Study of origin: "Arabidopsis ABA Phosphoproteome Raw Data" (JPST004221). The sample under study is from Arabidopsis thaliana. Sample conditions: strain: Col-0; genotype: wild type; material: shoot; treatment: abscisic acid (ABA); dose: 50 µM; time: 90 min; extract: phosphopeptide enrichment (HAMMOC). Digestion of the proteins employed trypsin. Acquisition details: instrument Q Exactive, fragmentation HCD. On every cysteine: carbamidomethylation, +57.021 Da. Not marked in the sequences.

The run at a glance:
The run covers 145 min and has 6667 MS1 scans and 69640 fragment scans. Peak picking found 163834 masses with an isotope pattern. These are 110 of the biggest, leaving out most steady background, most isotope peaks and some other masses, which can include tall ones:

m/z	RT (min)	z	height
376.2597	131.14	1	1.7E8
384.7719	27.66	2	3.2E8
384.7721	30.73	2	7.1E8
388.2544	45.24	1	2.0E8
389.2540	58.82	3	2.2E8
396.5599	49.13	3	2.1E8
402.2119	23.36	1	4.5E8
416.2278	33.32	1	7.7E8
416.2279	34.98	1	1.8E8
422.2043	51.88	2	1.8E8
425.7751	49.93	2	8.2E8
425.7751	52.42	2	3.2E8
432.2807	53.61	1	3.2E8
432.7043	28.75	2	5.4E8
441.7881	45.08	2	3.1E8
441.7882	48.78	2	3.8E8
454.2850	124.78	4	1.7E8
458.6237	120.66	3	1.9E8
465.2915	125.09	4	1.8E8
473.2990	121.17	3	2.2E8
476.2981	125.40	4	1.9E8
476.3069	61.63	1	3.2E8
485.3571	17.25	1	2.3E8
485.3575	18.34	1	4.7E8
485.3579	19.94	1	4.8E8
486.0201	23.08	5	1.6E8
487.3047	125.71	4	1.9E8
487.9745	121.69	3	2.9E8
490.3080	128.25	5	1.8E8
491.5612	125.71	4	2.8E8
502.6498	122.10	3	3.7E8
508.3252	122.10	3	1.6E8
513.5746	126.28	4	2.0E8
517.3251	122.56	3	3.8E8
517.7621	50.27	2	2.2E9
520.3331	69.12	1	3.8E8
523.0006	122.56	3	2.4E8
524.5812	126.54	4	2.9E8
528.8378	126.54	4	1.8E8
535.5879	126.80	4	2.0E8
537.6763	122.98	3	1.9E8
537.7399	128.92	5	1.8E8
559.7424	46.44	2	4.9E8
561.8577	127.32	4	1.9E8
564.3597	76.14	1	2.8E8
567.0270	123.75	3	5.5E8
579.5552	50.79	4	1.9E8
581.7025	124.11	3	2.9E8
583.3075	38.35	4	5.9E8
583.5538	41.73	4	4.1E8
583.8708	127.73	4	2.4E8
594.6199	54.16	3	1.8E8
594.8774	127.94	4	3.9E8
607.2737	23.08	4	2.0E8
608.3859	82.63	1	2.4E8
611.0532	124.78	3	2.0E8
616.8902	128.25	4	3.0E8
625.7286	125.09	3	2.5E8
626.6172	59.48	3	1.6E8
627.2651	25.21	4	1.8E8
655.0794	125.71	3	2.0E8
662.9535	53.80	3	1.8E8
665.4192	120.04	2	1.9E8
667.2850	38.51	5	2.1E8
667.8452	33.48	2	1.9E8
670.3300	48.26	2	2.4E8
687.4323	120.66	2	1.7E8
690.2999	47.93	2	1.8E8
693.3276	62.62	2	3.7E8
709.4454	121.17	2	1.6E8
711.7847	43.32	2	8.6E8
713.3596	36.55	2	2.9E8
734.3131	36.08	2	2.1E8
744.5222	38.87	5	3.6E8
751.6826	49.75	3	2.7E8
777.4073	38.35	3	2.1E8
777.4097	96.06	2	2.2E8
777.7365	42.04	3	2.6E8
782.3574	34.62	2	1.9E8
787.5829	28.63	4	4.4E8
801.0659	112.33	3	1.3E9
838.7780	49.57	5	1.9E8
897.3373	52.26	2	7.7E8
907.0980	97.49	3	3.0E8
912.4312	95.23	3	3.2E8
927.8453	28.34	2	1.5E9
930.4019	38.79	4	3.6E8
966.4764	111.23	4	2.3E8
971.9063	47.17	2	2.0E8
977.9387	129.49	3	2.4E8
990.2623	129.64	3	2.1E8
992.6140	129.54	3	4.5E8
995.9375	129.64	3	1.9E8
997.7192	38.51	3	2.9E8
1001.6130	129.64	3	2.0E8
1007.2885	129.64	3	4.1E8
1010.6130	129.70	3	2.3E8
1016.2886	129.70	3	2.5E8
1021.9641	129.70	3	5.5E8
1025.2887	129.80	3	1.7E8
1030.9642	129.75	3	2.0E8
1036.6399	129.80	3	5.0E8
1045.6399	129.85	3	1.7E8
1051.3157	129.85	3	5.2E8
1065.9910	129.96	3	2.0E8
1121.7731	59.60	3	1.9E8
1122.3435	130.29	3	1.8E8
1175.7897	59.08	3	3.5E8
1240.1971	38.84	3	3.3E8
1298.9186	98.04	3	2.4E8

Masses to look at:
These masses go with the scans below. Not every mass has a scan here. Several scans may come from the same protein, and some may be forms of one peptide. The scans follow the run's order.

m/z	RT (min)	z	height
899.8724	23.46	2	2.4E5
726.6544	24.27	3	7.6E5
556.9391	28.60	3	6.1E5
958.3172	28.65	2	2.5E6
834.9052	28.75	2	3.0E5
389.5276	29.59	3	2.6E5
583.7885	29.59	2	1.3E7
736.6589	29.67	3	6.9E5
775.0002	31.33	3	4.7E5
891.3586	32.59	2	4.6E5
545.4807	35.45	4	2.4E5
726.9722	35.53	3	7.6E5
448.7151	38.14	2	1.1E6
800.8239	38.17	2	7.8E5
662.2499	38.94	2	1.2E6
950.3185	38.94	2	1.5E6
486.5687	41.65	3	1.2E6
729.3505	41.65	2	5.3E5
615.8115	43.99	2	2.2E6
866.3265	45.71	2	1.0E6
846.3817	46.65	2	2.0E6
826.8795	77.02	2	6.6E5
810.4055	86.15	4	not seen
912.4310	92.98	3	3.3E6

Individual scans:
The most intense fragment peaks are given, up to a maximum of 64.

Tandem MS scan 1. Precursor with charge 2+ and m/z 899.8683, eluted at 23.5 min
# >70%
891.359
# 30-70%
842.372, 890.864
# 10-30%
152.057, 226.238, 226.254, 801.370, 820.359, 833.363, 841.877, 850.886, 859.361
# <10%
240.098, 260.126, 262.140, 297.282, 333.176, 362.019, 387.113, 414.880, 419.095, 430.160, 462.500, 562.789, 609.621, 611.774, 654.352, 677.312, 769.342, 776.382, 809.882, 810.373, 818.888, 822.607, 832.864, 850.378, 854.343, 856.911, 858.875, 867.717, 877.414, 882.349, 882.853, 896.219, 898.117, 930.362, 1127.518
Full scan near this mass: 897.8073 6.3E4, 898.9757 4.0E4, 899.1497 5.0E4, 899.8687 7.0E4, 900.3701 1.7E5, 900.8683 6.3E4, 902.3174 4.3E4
Ranking: {"QQTS(+79.97)M(+15.99)DHVVTNEADK": "uncertain", "QQT(+79.97)SM(+15.99)DHVVTNEADK": "outside chance"}
Localization is not certain.
Annotated peaks (first sequence):
y2 262.140
y3 333.176
y6 677.312
y7 776.382
y10 1127.518
b2-NH3 240.098
prec-H3PO4(2+) 850.886
prec-H2O(2+) 890.864
prec-NH3(2+) 891.359
internal NEAD 430.160

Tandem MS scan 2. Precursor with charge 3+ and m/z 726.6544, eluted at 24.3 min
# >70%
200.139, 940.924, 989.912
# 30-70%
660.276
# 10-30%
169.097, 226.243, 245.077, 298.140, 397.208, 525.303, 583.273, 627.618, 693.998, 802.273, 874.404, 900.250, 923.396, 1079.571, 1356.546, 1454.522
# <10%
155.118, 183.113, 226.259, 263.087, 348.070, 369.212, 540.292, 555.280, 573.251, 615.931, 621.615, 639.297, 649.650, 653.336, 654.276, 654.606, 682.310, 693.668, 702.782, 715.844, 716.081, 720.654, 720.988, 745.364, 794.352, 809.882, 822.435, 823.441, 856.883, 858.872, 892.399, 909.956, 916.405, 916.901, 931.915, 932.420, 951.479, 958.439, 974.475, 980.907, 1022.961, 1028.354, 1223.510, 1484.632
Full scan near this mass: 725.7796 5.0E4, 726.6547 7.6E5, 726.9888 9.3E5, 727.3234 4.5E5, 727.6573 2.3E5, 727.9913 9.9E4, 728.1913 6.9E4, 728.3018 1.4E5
Ranking: {"AKPAEVKPAEEKPES(+79.97)DEED": "secure"}
Annotated peaks:
y2 263.087
y7 900.250
y8 1028.354
y12 1454.522
y17(2+) 989.912
y17(3+) 660.276
b2 200.139
b17(2+) 958.439
b18(2+) 1022.961
y2-H2O 245.077
y7-H3PO4 802.273
y12-H3PO4 1356.546
y13-H3PO4 1484.632
y15-H3PO4(2+) 856.883
y16-H3PO4(2+) 892.399
y17-H3PO4(2+) 940.924
y17-H2O(2+) 980.907
b2-NH3 183.113
prec-H3PO4(3+) 693.998
prec-H2O(3+) 720.654
internal PA 169.097
internal PAE 298.140
internal PAEV 397.208
internal PAEVK 525.303
internal PAEEK 555.280
prec-H2O(3+) M+1 720.988

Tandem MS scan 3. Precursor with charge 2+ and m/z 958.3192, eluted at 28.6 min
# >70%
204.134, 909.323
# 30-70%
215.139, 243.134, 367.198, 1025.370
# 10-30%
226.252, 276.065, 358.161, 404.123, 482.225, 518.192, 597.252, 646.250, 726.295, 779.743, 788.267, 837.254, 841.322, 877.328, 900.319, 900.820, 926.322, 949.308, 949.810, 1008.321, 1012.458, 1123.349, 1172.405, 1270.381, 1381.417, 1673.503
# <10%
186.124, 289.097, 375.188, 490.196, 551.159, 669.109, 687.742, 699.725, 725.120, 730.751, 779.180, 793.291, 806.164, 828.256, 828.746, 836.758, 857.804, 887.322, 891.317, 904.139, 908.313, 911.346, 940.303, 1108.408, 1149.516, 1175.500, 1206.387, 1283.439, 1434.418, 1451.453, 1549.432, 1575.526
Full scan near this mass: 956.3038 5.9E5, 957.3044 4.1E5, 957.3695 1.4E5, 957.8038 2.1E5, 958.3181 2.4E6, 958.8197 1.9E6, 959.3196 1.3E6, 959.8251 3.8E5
Ranking: {"LEDCQM(+15.99)DS(+79.97)DEDDYGK": "secure"}
Annotated peaks:
y2 204.134
y3 367.198
y4 482.225
y5 597.252
y6 726.295
y7 841.322
y8 1008.321
y9 1123.349
y10 1270.381
y11(2+) 699.725
y12(2+) 779.743
y13 1673.503
y13(2+) 837.254
b2 243.134
b3 358.161
b4 518.192
b5 646.250
b6 793.291
b7 908.313
b11 1434.418
b12 1549.432
y2-H2O 186.124
y9-H3PO4 1025.370
y10-H3PO4 1172.405
y10-CH4SO 1206.387
y11-NH3 1381.417
y12-H3PO4(2+) 730.751
y13-H3PO4 1575.526
y13-H3PO4(2+) 788.267
y13-NH3(2+) 828.746
b12-H3PO4 1451.453
a2 215.139
a4 490.196
prec-H3PO4(2+) 909.323
prec-CH4SO(2+) 926.322
prec-H2O(2+) 949.308
prec-NH3(2+) 949.810
internal DC 276.065
internal CQ 289.097
internal DCQ 404.123
internal DCQM(+15.99) 551.159

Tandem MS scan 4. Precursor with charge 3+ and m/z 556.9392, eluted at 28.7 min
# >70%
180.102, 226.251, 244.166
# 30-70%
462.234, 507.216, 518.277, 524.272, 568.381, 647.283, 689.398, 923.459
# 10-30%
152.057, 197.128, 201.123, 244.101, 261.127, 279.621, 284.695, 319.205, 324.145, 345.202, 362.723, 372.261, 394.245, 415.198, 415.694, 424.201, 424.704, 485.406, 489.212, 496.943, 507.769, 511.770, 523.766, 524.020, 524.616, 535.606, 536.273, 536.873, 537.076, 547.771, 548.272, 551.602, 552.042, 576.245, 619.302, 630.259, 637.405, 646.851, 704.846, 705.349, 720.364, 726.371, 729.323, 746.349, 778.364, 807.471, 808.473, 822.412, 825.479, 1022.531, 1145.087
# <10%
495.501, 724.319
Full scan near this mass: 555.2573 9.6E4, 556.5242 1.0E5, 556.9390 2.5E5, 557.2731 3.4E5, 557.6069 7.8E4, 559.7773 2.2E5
Ranking: {"IM(+15.99)NNSAVTSS(+79.97)PVKPK": "secure"}
Annotated peaks:
y2 244.166
y3 372.261
y5 568.381
y5(2+) 284.695
y7 822.412
y8 923.459
y8(2+) 462.234
y9 1022.531
y9(2+) 511.770
y13(2+) 704.846
y14(2+) 778.364
b2 261.127
b4 489.212
b5 576.245
b6 647.283
b7 746.349
y6-H3PO4 637.405
y6-H3PO4(2+) 319.205
y7-H3PO4(2+) 362.723
y8-H3PO4 825.479
b2-CH4SO 197.128
b6-NH3 630.259
b7-NH3 729.323
prec-CH4SO(3+) 535.606
internal VT 201.123
y13(2+) M+1 705.349

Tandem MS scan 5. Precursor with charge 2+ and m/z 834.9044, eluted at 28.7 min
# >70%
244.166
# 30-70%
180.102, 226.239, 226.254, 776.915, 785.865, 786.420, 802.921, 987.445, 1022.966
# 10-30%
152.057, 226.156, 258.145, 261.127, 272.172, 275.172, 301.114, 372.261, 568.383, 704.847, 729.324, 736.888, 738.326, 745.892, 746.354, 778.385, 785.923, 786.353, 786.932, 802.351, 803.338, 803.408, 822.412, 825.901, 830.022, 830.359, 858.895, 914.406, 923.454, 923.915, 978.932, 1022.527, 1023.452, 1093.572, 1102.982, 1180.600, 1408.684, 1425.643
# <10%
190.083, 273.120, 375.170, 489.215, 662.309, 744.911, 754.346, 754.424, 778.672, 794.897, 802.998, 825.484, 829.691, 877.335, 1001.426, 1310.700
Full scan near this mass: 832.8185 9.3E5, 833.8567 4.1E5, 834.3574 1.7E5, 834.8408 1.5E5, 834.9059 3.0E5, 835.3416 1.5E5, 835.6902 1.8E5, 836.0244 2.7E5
Same neutral mass as scan 4, in a different charge state and at about the same time. Shared peaks include that scan's b7, y2, y3, y5, y7, y8, y9 and y13(2+).
Ranking: {"IM(+15.99)NNSAVTSS(+79.97)PVKPK": "probable", "IM(+15.99)NNSAVTS(+79.97)SPVKPK": "outside chance"}
Localization is not certain.
Annotated peaks (first sequence):
y2 244.166
y3 372.261
y5 568.383
y7 822.412
y8 923.454
y9 1022.527
y10 1093.572
y11 1180.600
y13 1408.684
y13(2+) 704.847
b2 261.127
b3 375.170
b4 489.215
b7 746.354
b13 1425.643
y2-H2O 226.156
y8-H3PO4 825.484
y13-H3PO4 1310.700
b7-NH3 729.324
prec-H3PO4(2+) 785.923
prec-H2O(2+) 825.901
internal SAV 258.145
internal NSA 273.120
prec-H3PO4(2+) M+1 786.420

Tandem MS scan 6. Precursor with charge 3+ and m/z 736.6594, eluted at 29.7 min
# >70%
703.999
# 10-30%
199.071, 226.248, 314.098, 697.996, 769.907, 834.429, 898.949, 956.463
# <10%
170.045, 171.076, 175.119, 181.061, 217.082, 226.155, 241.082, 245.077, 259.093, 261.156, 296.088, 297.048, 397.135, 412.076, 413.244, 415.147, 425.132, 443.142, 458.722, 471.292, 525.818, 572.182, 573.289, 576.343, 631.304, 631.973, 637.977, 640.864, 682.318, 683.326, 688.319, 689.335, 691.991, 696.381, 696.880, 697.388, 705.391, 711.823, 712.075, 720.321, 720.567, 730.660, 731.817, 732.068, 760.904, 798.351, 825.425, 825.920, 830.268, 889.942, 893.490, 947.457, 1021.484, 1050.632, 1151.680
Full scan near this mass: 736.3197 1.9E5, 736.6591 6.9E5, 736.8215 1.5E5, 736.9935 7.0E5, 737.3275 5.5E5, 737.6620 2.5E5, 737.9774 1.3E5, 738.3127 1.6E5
Ranking: {"S(+79.97)EDEEEEETPKKPEPINK": "secure"}
Annotated peaks:
y2 261.156
y4 471.292
y6 697.388
y7(2+) 413.244
y9 1050.632
y9(2+) 525.818
y10 1151.680
y10(2+) 576.343
y11(2+) 640.864
y12(2+) 705.391
y13(2+) 769.907
y14(2+) 834.429
y15(2+) 898.949
y16(2+) 956.463
y16(3+) 637.977
b2 297.048
b3 412.076
y12-H2O(2+) 696.381
y13-H2O(2+) 760.904
y14-H2O(2+) 825.425
y14-NH3(2+) 825.920
y15-H2O(2+) 889.942
y16-H2O(2+) 947.457
b2-H3PO4 199.071
b3-H3PO4 314.098
b4-H3PO4 443.142
b5-H3PO4 572.182
b7-H3PO4 830.268
prec-H3PO4(3+) 703.999
prec-H2O(3+) 730.660
internal ED-CO 217.082
internal PK 226.155
internal EE-H2O 241.082
internal ED 245.077
internal EE 259.093
y12-H2O(2+) M+1 696.880

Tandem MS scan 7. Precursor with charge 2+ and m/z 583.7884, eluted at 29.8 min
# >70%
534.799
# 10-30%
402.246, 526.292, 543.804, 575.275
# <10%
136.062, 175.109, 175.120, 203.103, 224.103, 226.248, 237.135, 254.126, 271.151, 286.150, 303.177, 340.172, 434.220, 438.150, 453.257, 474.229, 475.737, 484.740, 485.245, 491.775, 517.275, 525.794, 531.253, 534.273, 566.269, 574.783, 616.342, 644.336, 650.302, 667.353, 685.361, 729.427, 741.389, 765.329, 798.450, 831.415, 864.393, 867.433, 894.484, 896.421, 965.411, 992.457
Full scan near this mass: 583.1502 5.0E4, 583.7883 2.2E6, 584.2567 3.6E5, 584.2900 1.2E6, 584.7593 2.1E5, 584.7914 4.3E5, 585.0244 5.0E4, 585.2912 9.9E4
Ranking: {"NRS(+79.97)LVDVQR": "secure"}
Annotated peaks:
y1 175.120
y2 303.177
y3 402.246
y4 517.275
y5 616.342
y6 729.427
y7 896.421
b2 271.151
b3 438.150
b5 650.302
b6 765.329
b7 864.393
b8 992.457
y2-NH3 286.150
y7-H3PO4 798.450
b2-NH3 254.126
b3-H3PO4 340.172
b4-H3PO4 453.257
b6-H3PO4 667.353
b8-H3PO4 894.484
prec-H3PO4(2+) 534.799
prec-H2O(2+) 574.783
prec-NH3(2+) 575.275

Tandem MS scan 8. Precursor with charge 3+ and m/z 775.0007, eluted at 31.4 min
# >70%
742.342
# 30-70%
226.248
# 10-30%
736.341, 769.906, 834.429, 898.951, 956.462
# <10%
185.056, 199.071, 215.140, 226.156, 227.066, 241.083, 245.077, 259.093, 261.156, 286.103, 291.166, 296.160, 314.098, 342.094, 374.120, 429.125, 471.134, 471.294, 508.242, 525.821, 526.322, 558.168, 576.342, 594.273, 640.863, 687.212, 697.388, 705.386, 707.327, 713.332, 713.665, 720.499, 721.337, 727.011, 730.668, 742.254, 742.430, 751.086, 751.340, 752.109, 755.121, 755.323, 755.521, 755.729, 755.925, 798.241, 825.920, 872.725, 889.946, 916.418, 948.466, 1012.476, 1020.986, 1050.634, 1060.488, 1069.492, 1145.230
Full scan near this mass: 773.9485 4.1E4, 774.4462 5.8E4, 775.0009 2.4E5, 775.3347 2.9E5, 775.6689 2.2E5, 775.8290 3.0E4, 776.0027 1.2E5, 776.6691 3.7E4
Against scan 6, the neutral mass is about 115.02 Da heavier. Recurring here: scan 6's y9(2+), y10(2+), y11(2+), y12(2+), y13(2+), y14(2+), y15(2+) and y16(2+).
Ranking: {"DS(+79.97)EDEEEEETPKKPEPINK": "secure"}
Annotated peaks:
y2 261.156
y4 471.294
y6 697.388
y9 1050.634
y9(2+) 525.821
y10(2+) 576.342
y11(2+) 640.863
y12(2+) 705.386
y13(2+) 769.906
y14(2+) 834.429
y15(2+) 898.951
y16(2+) 956.462
y17(2+) 1020.986
y14-NH3(2+) 825.920
y15-H2O(2+) 889.946
y17-NH3(2+) 1012.476
b2-H3PO4 185.056
b3-H3PO4 314.098
b4-H3PO4 429.125
b5-H3PO4 558.168
b6-H3PO4 687.212
prec-H3PO4(3+) 742.342
internal PK 226.156
internal ED-H2O 227.066
internal EE-H2O 241.083
internal ED 245.077
internal EE 259.093
internal EDE 374.120
y9(2+) M+1 526.322

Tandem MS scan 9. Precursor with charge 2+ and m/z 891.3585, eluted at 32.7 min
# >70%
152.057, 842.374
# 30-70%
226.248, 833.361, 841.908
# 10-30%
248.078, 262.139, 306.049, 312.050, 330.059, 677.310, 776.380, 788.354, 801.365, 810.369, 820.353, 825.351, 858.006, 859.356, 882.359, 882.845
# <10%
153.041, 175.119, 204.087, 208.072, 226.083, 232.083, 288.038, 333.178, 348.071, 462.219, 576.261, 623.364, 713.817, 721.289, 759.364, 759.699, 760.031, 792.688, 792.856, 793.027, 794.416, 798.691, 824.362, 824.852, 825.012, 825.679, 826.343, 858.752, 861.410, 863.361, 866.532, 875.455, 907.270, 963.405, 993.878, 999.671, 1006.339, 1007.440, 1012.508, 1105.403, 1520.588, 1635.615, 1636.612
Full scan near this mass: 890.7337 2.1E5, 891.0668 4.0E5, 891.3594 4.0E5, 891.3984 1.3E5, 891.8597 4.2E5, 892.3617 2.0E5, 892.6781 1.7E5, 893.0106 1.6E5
Ranking: {"(-17.03)-QQTS(+79.97)M(+15.99)DHVVTNEADK": "probable"}
Annotated peaks:
y2 262.139
y3 333.178
y4 462.219
y5 576.261
y6 677.310
y7 776.380
y8 875.455
y9 1012.508
y12(2+) 721.289
b7 907.270
b8 1006.339
b9 1105.403
b13 1520.588
b14 1635.615
y7-NH3 759.364
b9-H3PO4 1007.440
prec-H3PO4(2+) 842.374
prec-CH4SO(2+) 859.356
prec-H2O(2+) 882.359
prec-NH3(2+) 882.845
b14 M+1 1636.612

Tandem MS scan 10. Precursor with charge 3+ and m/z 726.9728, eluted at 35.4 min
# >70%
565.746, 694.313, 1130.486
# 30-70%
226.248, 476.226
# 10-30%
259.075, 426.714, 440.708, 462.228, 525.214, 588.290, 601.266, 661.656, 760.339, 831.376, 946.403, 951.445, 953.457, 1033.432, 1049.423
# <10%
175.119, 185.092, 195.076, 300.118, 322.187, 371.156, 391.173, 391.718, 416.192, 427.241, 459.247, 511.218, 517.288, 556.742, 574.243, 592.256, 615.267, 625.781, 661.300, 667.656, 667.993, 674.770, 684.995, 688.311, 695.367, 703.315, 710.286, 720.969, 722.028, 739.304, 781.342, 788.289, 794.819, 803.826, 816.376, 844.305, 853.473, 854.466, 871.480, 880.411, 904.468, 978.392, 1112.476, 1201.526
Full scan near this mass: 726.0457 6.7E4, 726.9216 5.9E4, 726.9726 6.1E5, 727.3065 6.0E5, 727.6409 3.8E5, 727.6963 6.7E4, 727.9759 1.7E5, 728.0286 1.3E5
Ranking: {"YKRS(+79.97)PS(+79.97)VAPSDAGDEHFR": "probable"}
Annotated peaks:
y1 175.119
y2 322.187
y3 459.247
y4 588.290
y5 703.315
y6 760.339
y7 831.376
y7(2+) 416.192
y8 946.403
y9 1033.432
y10 1130.486
y10(2+) 565.746
y11 1201.526
y11(2+) 601.266
b4 615.267
b7 978.392
b8 1049.423
b8(2+) 525.214
b11(2+) 674.770
b12(2+) 710.286
y10-H2O 1112.476
y10-H2O(2+) 556.742
y11-H2O(2+) 592.256
b4-H3PO4 517.288
b6-H3PO4 781.342
b6-H3PO4(2+) 391.173
b7-H3PO4 880.411
b7-H3PO4(2+) 440.708
b8-H3PO4 951.445
b8-H3PO4(2+) 476.226
b11-H3PO4(2+) 625.781
b12-H3PO4(2+) 661.300
prec-H3PO4(3+) 694.313
prec-H2O(3+) 720.969
internal PS 185.092
internal PSD 300.118
internal APSD 371.156

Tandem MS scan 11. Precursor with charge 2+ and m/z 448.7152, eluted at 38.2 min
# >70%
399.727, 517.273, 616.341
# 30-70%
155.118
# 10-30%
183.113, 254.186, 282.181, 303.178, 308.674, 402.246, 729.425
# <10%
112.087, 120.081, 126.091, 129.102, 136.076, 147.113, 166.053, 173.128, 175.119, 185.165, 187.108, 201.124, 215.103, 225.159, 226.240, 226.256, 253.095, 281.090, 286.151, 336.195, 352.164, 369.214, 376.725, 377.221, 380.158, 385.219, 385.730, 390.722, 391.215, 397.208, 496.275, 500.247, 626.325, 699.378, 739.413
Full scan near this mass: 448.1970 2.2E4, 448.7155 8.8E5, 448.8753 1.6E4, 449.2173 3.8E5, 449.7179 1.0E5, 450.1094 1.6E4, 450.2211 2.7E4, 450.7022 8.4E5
Compared with scan 7, this peptide measures about 270.15 Da lighter. Recurring here: that scan's y1, y2, y3, y4, y5 and y6. Moved by the same mass: scan 7's b5 to 380.158 (b3 here).
Ranking: {"S(+79.97)LVDVQR": "secure"}
Annotated peaks:
y1 175.119
y2 303.178
y3 402.246
y4 517.273
y5 616.341
y5(2+) 308.674
y6 729.425
b2 281.090
b3 380.158
y2-NH3 286.151
y3-NH3 385.219
y4-NH3 500.247
b2-H3PO4 183.113
b3-H3PO4 282.181
b4-H3PO4 397.208
b5-H3PO4 496.275
a2 253.095
a3 352.164
prec-H3PO4(2+) 399.727
internal VD-CO 187.108
internal VD 215.103
imm. R-NH3 112.087

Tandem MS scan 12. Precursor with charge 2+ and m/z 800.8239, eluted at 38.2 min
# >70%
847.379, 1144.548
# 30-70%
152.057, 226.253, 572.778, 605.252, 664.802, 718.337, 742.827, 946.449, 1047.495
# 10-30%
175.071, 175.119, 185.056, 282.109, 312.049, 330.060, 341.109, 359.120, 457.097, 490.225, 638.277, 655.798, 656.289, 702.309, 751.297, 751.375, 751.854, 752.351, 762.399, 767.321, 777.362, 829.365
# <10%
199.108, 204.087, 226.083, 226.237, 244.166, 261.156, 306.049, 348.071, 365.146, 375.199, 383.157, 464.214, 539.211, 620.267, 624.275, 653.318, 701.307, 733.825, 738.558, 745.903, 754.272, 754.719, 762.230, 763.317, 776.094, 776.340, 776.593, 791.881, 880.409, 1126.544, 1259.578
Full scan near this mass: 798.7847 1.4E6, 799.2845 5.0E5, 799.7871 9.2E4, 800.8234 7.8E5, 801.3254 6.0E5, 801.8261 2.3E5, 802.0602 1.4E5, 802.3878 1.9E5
Ranking: {"SSS(+79.97)DPTVEIDDNNK": "probable"}
Annotated peaks:
y2 261.156
y3 375.199
y4 490.225
y5 605.252
y6 718.337
y7 847.379
y8 946.449
y9 1047.495
y10 1144.548
y10(2+) 572.778
y11 1259.578
b2 175.071
b4 457.097
b7 754.272
y6-NH3 701.307
y7-H2O 829.365
y10-H2O 1126.544
y12-H3PO4(2+) 664.802
b4-H3PO4 359.120
b7-H3PO4 656.289
internal PT 199.108

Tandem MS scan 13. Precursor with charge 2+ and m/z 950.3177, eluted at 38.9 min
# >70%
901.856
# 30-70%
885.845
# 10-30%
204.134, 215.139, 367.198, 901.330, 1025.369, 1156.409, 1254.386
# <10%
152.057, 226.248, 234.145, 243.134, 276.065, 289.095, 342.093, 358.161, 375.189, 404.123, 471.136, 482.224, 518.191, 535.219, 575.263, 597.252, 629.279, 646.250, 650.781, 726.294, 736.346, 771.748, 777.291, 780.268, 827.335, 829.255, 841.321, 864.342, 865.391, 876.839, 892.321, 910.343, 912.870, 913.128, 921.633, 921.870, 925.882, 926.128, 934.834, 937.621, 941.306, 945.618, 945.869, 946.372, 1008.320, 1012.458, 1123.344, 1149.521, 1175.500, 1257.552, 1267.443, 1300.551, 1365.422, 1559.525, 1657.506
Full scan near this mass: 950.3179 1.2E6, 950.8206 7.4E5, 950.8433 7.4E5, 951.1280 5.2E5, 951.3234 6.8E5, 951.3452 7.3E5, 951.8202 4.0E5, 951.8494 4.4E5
Compared with scan 3, the neutral mass is about 16.00 Da lighter. Shared peaks include that scan's y2, y3, y4, y5, y6, y7, y8 and y9. Moved by the same mass, divided by the ion's charge: scan 3's b6 to 777.291, b7 to 892.321, y10 to 1254.386, y12(2+) to 771.748, y13 to 1657.506.
Ranking: {"LEDCQMDS(+79.97)DEDDYGK": "secure"}
Annotated peaks:
y2 204.134
y3 367.198
y4 482.224
y5 597.252
y6 726.294
y7 841.321
y8 1008.320
y9 1123.344
y10 1254.386
y12(2+) 771.748
y13 1657.506
y13(2+) 829.255
b2 243.134
b3 358.161
b4 518.191
b5 646.250
b6 777.291
b7 892.321
y8-H3PO4 910.343
y9-H3PO4 1025.369
y10-H3PO4 1156.409
y11-NH3 1365.422
y13-H3PO4 1559.525
y13-H3PO4(2+) 780.268
a2 215.139
prec-H3PO4(2+) 901.330
prec-H2O(2+) 941.306
internal DC 276.065
internal CQ 289.095
internal DCQ 404.123

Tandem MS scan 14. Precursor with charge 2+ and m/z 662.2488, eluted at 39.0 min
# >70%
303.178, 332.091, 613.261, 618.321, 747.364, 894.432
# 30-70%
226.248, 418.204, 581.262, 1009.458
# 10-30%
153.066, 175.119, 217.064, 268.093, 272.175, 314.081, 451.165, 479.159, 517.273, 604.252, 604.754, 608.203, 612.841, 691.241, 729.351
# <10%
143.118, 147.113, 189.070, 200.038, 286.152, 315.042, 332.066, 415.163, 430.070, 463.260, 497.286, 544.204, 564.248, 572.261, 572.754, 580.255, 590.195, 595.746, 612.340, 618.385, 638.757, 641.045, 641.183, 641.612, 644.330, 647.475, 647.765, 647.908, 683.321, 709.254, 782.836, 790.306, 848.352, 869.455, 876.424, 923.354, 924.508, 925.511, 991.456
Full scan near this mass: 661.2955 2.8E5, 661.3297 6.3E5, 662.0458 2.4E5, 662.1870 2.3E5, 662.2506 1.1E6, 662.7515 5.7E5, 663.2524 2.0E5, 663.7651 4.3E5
Ranking: {"S(+79.97)M(+15.99)DFETVDQR": "secure"}
Annotated peaks:
y1 175.119
y2 303.178
y3 418.204
y4 517.273
y5 618.321
y6 747.364
y7 894.432
y8 1009.458
b2 315.042
b3 430.070
y2-NH3 286.152
y6-H2O 729.351
y7-H2O 876.424
y8-H2O 991.456
b2-H3PO4 217.064
b3-H3PO4 332.091
b4-H3PO4 479.159
b5-H3PO4 608.203
b6-H3PO4 709.254
b8-H3PO4 923.354
prec-H3PO4(2+) 613.261

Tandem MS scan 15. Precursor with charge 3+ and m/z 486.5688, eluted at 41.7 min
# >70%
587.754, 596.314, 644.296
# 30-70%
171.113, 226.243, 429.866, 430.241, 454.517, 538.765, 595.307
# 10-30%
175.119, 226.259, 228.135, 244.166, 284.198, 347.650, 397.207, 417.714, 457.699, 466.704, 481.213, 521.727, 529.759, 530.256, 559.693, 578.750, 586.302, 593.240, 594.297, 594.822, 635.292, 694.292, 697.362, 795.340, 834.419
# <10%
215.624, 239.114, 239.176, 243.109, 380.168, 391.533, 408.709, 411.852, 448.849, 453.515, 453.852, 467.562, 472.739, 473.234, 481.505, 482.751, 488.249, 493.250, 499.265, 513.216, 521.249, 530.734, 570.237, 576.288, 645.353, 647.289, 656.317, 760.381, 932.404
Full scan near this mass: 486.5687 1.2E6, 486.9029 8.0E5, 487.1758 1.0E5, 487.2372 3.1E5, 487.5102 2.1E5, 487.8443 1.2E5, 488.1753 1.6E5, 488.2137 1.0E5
Ranking: {"GLLNQHTPS(+79.97)PSAR": "secure"}
Annotated peaks:
y1 175.119
y4 430.241
y4(2+) 215.624
y6 694.292
y6(2+) 347.650
y7 795.340
y8 932.404
y8(2+) 466.704
y9(2+) 530.734
y10(2+) 587.754
y11(2+) 644.296
y11(3+) 429.866
y12(3+) 467.562
b2 171.113
b3 284.198
y5-H3PO4 499.265
y6-H3PO4 596.314
y7-H3PO4 697.362
y8-H3PO4 834.419
y8-H3PO4(2+) 417.714
y8-H2O(2+) 457.699
y9-H2O(2+) 521.727
y10-H3PO4(2+) 538.765
y10-H2O(2+) 578.750
y11-H3PO4(2+) 595.307
y11-H2O(2+) 635.292
b6-H2O 645.353
internal LN 228.135
internal HT 239.114
internal NQ 243.109
internal NQH 380.168
internal NQHT 481.213
internal LNQH 493.250

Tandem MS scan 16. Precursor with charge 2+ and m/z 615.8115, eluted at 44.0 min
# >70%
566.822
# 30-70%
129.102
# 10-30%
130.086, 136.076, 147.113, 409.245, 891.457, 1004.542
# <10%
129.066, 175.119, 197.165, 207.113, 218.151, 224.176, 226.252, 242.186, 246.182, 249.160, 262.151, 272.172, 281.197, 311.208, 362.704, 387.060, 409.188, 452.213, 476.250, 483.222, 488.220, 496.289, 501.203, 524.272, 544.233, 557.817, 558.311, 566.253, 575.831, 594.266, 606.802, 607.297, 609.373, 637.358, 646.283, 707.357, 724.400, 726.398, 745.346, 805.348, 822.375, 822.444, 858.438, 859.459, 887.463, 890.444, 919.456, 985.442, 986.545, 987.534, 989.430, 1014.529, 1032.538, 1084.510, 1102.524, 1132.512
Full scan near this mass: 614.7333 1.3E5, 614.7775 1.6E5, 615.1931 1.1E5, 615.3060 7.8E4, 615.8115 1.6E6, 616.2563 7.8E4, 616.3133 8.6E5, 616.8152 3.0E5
Ranking: {"KIS(+79.97)GQLDYVK": "secure"}
Annotated peaks:
y1 147.113
y2 246.182
y3 409.245
y4 524.272
y5 637.358
y7 822.444
y8 989.430
y9 1102.524
b2 242.186
b3 409.188
b5 594.266
b6 707.357
b7 822.375
b8 985.442
b9 1084.510
y1-H2O 129.102
y1-NH3 130.086
y8-H3PO4 891.457
y9-H3PO4 1004.542
b2-H2O 224.176
b3-H3PO4 311.208
b5-H3PO4 496.289
b6-H3PO4 609.373
b7-H3PO4 724.400
b7-NH3 805.348
b7-H3PO4(2+) 362.704
b8-H3PO4 887.463
prec-H3PO4(2+) 566.822
prec-H2O(2+) 606.802
prec-NH3(2+) 607.297
imm. Y 136.076

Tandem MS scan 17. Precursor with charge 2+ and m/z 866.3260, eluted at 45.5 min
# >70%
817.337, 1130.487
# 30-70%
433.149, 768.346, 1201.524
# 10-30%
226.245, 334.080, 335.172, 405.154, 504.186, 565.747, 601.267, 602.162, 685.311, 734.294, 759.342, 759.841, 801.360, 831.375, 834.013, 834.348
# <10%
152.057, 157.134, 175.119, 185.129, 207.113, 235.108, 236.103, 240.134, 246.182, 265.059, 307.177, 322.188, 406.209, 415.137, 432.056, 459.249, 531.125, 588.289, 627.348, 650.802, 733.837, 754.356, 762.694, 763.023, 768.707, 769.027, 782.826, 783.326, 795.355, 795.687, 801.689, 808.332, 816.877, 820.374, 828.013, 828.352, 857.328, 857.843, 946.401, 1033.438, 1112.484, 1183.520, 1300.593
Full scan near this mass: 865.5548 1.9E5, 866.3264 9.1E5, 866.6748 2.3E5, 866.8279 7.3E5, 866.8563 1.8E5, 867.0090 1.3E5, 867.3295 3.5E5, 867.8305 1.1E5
Relative to scan 10, the neutral mass is about 447.26 Da lighter. Shared peaks include scan 10's y4, y7, y8, y9, y10, y10(2+), y11 and y11(2+). Shifted by that mass: that scan's b7 to 531.125 (b4 here), b8 to 602.162 (b5 here).
Ranking: {"S(+79.97)PS(+79.97)VAPSDAGDEHFR": "secure"}
Annotated peaks:
y1 175.119
y2 322.188
y3 459.249
y4 588.289
y7 831.375
y8 946.401
y9 1033.438
y10 1130.487
y10(2+) 565.747
y11 1201.524
y11(2+) 601.267
y12 1300.593
y12(2+) 650.802
y13(2+) 734.294
y14(2+) 782.826
b2 265.059
b3 432.056
b4 531.125
b5 602.162
y5-H2O 685.311
y10-H2O 1112.484
y11-H2O 1183.520
y14-H3PO4(2+) 733.837
b3-H3PO4 334.080
b4-H3PO4 433.149
b5-H3PO4 504.186
prec-H3PO4(2+) 817.337
y14(2+) M+1 783.326

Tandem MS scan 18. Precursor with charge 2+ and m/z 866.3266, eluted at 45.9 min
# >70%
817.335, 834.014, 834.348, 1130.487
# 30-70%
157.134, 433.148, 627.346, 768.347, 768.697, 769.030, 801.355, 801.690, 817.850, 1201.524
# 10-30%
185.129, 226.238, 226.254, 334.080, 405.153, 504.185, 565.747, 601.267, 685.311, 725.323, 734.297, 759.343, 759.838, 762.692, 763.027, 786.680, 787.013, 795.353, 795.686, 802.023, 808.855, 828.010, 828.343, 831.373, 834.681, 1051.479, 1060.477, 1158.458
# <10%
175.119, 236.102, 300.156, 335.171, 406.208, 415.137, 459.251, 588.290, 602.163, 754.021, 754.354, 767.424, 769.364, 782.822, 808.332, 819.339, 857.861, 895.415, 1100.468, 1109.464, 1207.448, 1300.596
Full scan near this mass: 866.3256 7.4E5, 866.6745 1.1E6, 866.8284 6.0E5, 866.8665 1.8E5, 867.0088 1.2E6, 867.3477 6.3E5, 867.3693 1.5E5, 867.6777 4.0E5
Same precursor as scan 17 and at about the same time. Recurring here: scan 17's y7, y10, y10(2+), y11, y11(2+), y12, y13(2+) and y14(2+).
Ranking: {"S(+79.97)PS(+79.97)VAPSDAGDEHFR": "secure"}
Annotated peaks:
y1 175.119
y3 459.251
y4 588.290
y7 831.373
y10 1130.487
y10(2+) 565.747
y11 1201.524
y11(2+) 601.267
y12 1300.596
y13(2+) 734.297
y14(2+) 782.822
b5 602.163
y5-H2O 685.311
b3-H3PO4 334.080
b4-H3PO4 433.148
b5-H3PO4 504.185
prec-H3PO4(2+) 817.335

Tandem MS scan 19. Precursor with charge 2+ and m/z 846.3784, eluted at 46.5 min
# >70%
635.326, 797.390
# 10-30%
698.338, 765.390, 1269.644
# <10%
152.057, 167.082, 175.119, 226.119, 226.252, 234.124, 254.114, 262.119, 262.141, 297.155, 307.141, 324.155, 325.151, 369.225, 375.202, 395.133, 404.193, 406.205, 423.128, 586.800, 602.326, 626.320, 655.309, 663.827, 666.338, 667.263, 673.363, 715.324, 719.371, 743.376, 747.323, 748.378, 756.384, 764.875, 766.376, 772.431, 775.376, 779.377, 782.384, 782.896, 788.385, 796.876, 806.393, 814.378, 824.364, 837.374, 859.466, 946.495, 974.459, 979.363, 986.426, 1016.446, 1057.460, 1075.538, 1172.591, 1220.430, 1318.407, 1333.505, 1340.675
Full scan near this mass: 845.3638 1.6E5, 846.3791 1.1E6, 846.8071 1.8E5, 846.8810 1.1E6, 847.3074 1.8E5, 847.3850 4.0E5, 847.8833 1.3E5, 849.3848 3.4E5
Ranking: {"SS(+79.97)PAPPESSVAPVSSGR": "uncertain", "S(+79.97)SPAPPESSVAPVSSGR": "uncertain"}
Localization is not certain.
Annotated peaks (first sequence):
y1 175.119
y4 406.205
y6 602.326
y7 673.363
y8 772.431
y9 859.466
y10 946.495
y11 1075.538
y12 1172.591
y12(2+) 586.800
y13 1269.644
y13(2+) 635.326
y14 1340.675
y15(2+) 719.371
b4 423.128
y13-H2O(2+) 626.320
b3-H3PO4 254.114
b4-H3PO4 325.151
a4 395.133
prec-H3PO4(2+) 797.390
prec-H2O(2+) 837.374
internal PPE 324.155

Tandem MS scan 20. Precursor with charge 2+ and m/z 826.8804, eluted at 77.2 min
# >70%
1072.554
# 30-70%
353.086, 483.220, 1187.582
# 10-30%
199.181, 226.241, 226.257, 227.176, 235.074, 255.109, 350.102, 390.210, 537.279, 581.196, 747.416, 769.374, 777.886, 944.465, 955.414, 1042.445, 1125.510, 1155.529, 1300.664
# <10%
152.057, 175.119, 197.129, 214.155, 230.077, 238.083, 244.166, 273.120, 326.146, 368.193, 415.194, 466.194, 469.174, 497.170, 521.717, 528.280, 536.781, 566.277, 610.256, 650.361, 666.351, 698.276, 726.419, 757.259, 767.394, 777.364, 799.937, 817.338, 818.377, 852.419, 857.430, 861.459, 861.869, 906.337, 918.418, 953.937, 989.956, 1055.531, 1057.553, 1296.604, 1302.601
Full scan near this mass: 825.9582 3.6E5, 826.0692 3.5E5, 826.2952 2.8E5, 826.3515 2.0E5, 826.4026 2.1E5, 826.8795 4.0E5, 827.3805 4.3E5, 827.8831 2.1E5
Ranking: {"S(+79.97)GQLDPNNPIFSQR": "secure"}
Annotated peaks:
y1 175.119
y3 390.210
y4 537.279
y5 650.361
y6 747.416
y7 861.459
y9 1072.554
y9(2+) 536.781
y10 1187.582
y11 1300.664
b3 353.086
b5 581.196
b8 906.337
y9-NH3 1055.531
b3-H3PO4 255.109
b4-H3PO4 368.193
b5-H3PO4 483.220
prec-H3PO4(2+) 777.886
internal PNN 326.146

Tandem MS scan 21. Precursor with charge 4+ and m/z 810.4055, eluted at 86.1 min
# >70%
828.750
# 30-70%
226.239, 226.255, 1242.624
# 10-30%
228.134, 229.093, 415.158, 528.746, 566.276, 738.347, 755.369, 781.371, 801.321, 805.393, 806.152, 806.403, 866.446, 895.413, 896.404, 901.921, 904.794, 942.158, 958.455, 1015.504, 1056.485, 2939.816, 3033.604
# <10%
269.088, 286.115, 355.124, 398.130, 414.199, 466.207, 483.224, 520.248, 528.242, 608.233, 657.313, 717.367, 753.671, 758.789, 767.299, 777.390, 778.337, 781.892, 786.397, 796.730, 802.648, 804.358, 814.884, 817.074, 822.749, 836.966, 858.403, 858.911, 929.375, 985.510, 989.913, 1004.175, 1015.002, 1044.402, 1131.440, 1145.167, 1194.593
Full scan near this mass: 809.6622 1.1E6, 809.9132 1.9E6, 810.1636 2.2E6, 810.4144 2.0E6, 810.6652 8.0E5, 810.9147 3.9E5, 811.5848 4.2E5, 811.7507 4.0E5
Ranking: {"NNGELNLPGSTLILSSSVEKEPSSHQGSGSGR": "probable"}
Annotated peaks:
y6 520.248
y11 1056.485
y11(2+) 528.746
y13(2+) 657.313
y16(2+) 814.884
y17(2+) 858.403
y18(2+) 901.921
y19(2+) 958.455
y20(2+) 1015.002
y23(3+) 777.390
y25(2+) 1242.624
y25(3+) 828.750
y26(3+) 866.446
y28(3+) 942.158
y30(3+) 1004.175
y31(4+) 781.892
b2 229.093
b3 286.115
b4 415.158
b5 528.242
b7 755.369
b3-NH3 269.088
b4-NH3 398.130
b7-NH3 738.347
prec-NH3(4+) 806.152
internal LN 228.134
internal NGEL 414.199
prec-NH3(4+) M+1 806.403
y17(2+) M+1 858.911
y20(2+) M+1 1015.504

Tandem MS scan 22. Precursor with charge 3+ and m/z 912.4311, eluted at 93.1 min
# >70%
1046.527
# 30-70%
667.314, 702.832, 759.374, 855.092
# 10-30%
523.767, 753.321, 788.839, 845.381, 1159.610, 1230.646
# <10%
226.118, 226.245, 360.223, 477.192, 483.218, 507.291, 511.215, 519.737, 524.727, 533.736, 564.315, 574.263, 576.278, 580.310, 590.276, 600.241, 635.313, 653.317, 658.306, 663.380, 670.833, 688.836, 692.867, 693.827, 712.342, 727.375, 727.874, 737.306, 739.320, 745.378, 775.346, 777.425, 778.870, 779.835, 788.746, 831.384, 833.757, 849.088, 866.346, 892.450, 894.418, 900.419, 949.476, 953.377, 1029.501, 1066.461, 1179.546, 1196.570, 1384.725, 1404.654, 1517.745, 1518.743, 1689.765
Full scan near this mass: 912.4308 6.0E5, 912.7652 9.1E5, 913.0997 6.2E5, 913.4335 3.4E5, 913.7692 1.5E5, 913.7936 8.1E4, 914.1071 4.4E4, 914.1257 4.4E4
Ranking: no reliable match

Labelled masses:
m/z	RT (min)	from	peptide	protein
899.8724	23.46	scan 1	QQTS(+79.97)M(+15.99)DHVVTNEADK (site uncertain)	ARID6
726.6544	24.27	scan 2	AKPAEVKPAEEKPES(+79.97)DEED	HDT2
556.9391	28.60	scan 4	IM(+15.99)NNSAVTSS(+79.97)PVKPK	PQT3
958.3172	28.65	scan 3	LEDCQM(+15.99)DS(+79.97)DEDDYGK	hypothetical protein (A0A7G2DX04)
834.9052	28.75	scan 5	IM(+15.99)NNSAVTSS(+79.97)PVKPK (site uncertain)	PQT3
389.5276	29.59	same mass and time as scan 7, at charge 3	NRS(+79.97)LVDVQR	WNK4
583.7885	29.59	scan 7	NRS(+79.97)LVDVQR	WNK4
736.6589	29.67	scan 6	S(+79.97)EDEEEEETPKKPEPINK	HDT2
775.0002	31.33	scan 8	DS(+79.97)EDEEEEETPKKPEPINK	HDT2
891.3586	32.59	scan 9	(-17.03)-QQTS(+79.97)M(+15.99)DHVVTNEADK	ARID6
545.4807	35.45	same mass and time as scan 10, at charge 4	YKRS(+79.97)PS(+79.97)VAPSDAGDEHFR	PQT3
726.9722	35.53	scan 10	YKRS(+79.97)PS(+79.97)VAPSDAGDEHFR	PQT3
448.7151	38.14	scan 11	S(+79.97)LVDVQR	WNK4
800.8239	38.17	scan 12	SSS(+79.97)DPTVEIDDNNK	PQT3
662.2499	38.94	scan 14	S(+79.97)M(+15.99)DFETVDQR	hypothetical protein (A0A7G2DX04)
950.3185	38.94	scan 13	LEDCQMDS(+79.97)DEDDYGK	hypothetical protein (A0A7G2DX04)
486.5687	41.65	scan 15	GLLNQHTPS(+79.97)PSAR	hypothetical protein (A0A7G2DX04)
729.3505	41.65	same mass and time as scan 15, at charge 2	GLLNQHTPS(+79.97)PSAR	hypothetical protein (A0A7G2DX04)
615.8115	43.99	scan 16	KIS(+79.97)GQLDYVK	MAP3KE2
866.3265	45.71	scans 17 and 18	S(+79.97)PS(+79.97)VAPSDAGDEHFR	PQT3
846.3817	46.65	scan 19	SS(+79.97)PAPPESSVAPVSSGR (site uncertain)	PQT3
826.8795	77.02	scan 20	S(+79.97)GQLDPNNPIFSQR	MAP3KE2
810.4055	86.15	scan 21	NNGELNLPGSTLILSSSVEKEPSSHQGSGSGR	ARID6
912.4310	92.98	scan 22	no label	-

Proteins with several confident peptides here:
- Scans 1, 9 and 21: 2 peptides of AT-rich interactive domain-containing protein 6 (ARID6, C0SUW7). These scans cover residues 198-229 and 282-296 of its 398 residues.
- Scans 2, 6 and 8: 3 peptides of Histone deacetylase HDT2 (HDT2, Q56WH4). These scans cover residues 140-158 and 190-208 of its 306 residues.
- Scans 3, 13, 14 and 15: 3 peptides of hypothetical protein (AT9943_LOCUS2334, A0A7G2DX04). These scans cover residues 390-404, 435-444 and 456-468 of its 1973 residues.
- Scans 4, 5, 10, 12, 17, 18 and 19: 5 peptides of E3 ubiquitin ligase PARAQUAT TOLERANCE 3 (PQT3, F4JP52). These scans cover residues 625-639, 715-728, 751-767 and 797-814 of its 826 residues.
- Scans 7 and 11: 2 peptides of Probable serine/threonine-protein kinase WNK4 (WNK4, Q9LVL5). These scans cover residues 520-528 of its 571 residues.
- Scans 16 and 20: 2 peptides of MAP3K epsilon protein kinase 2 (MAP3KE2, Q9SFB6). These scans cover residues 796-809 and 923-932 of its 1367 residues.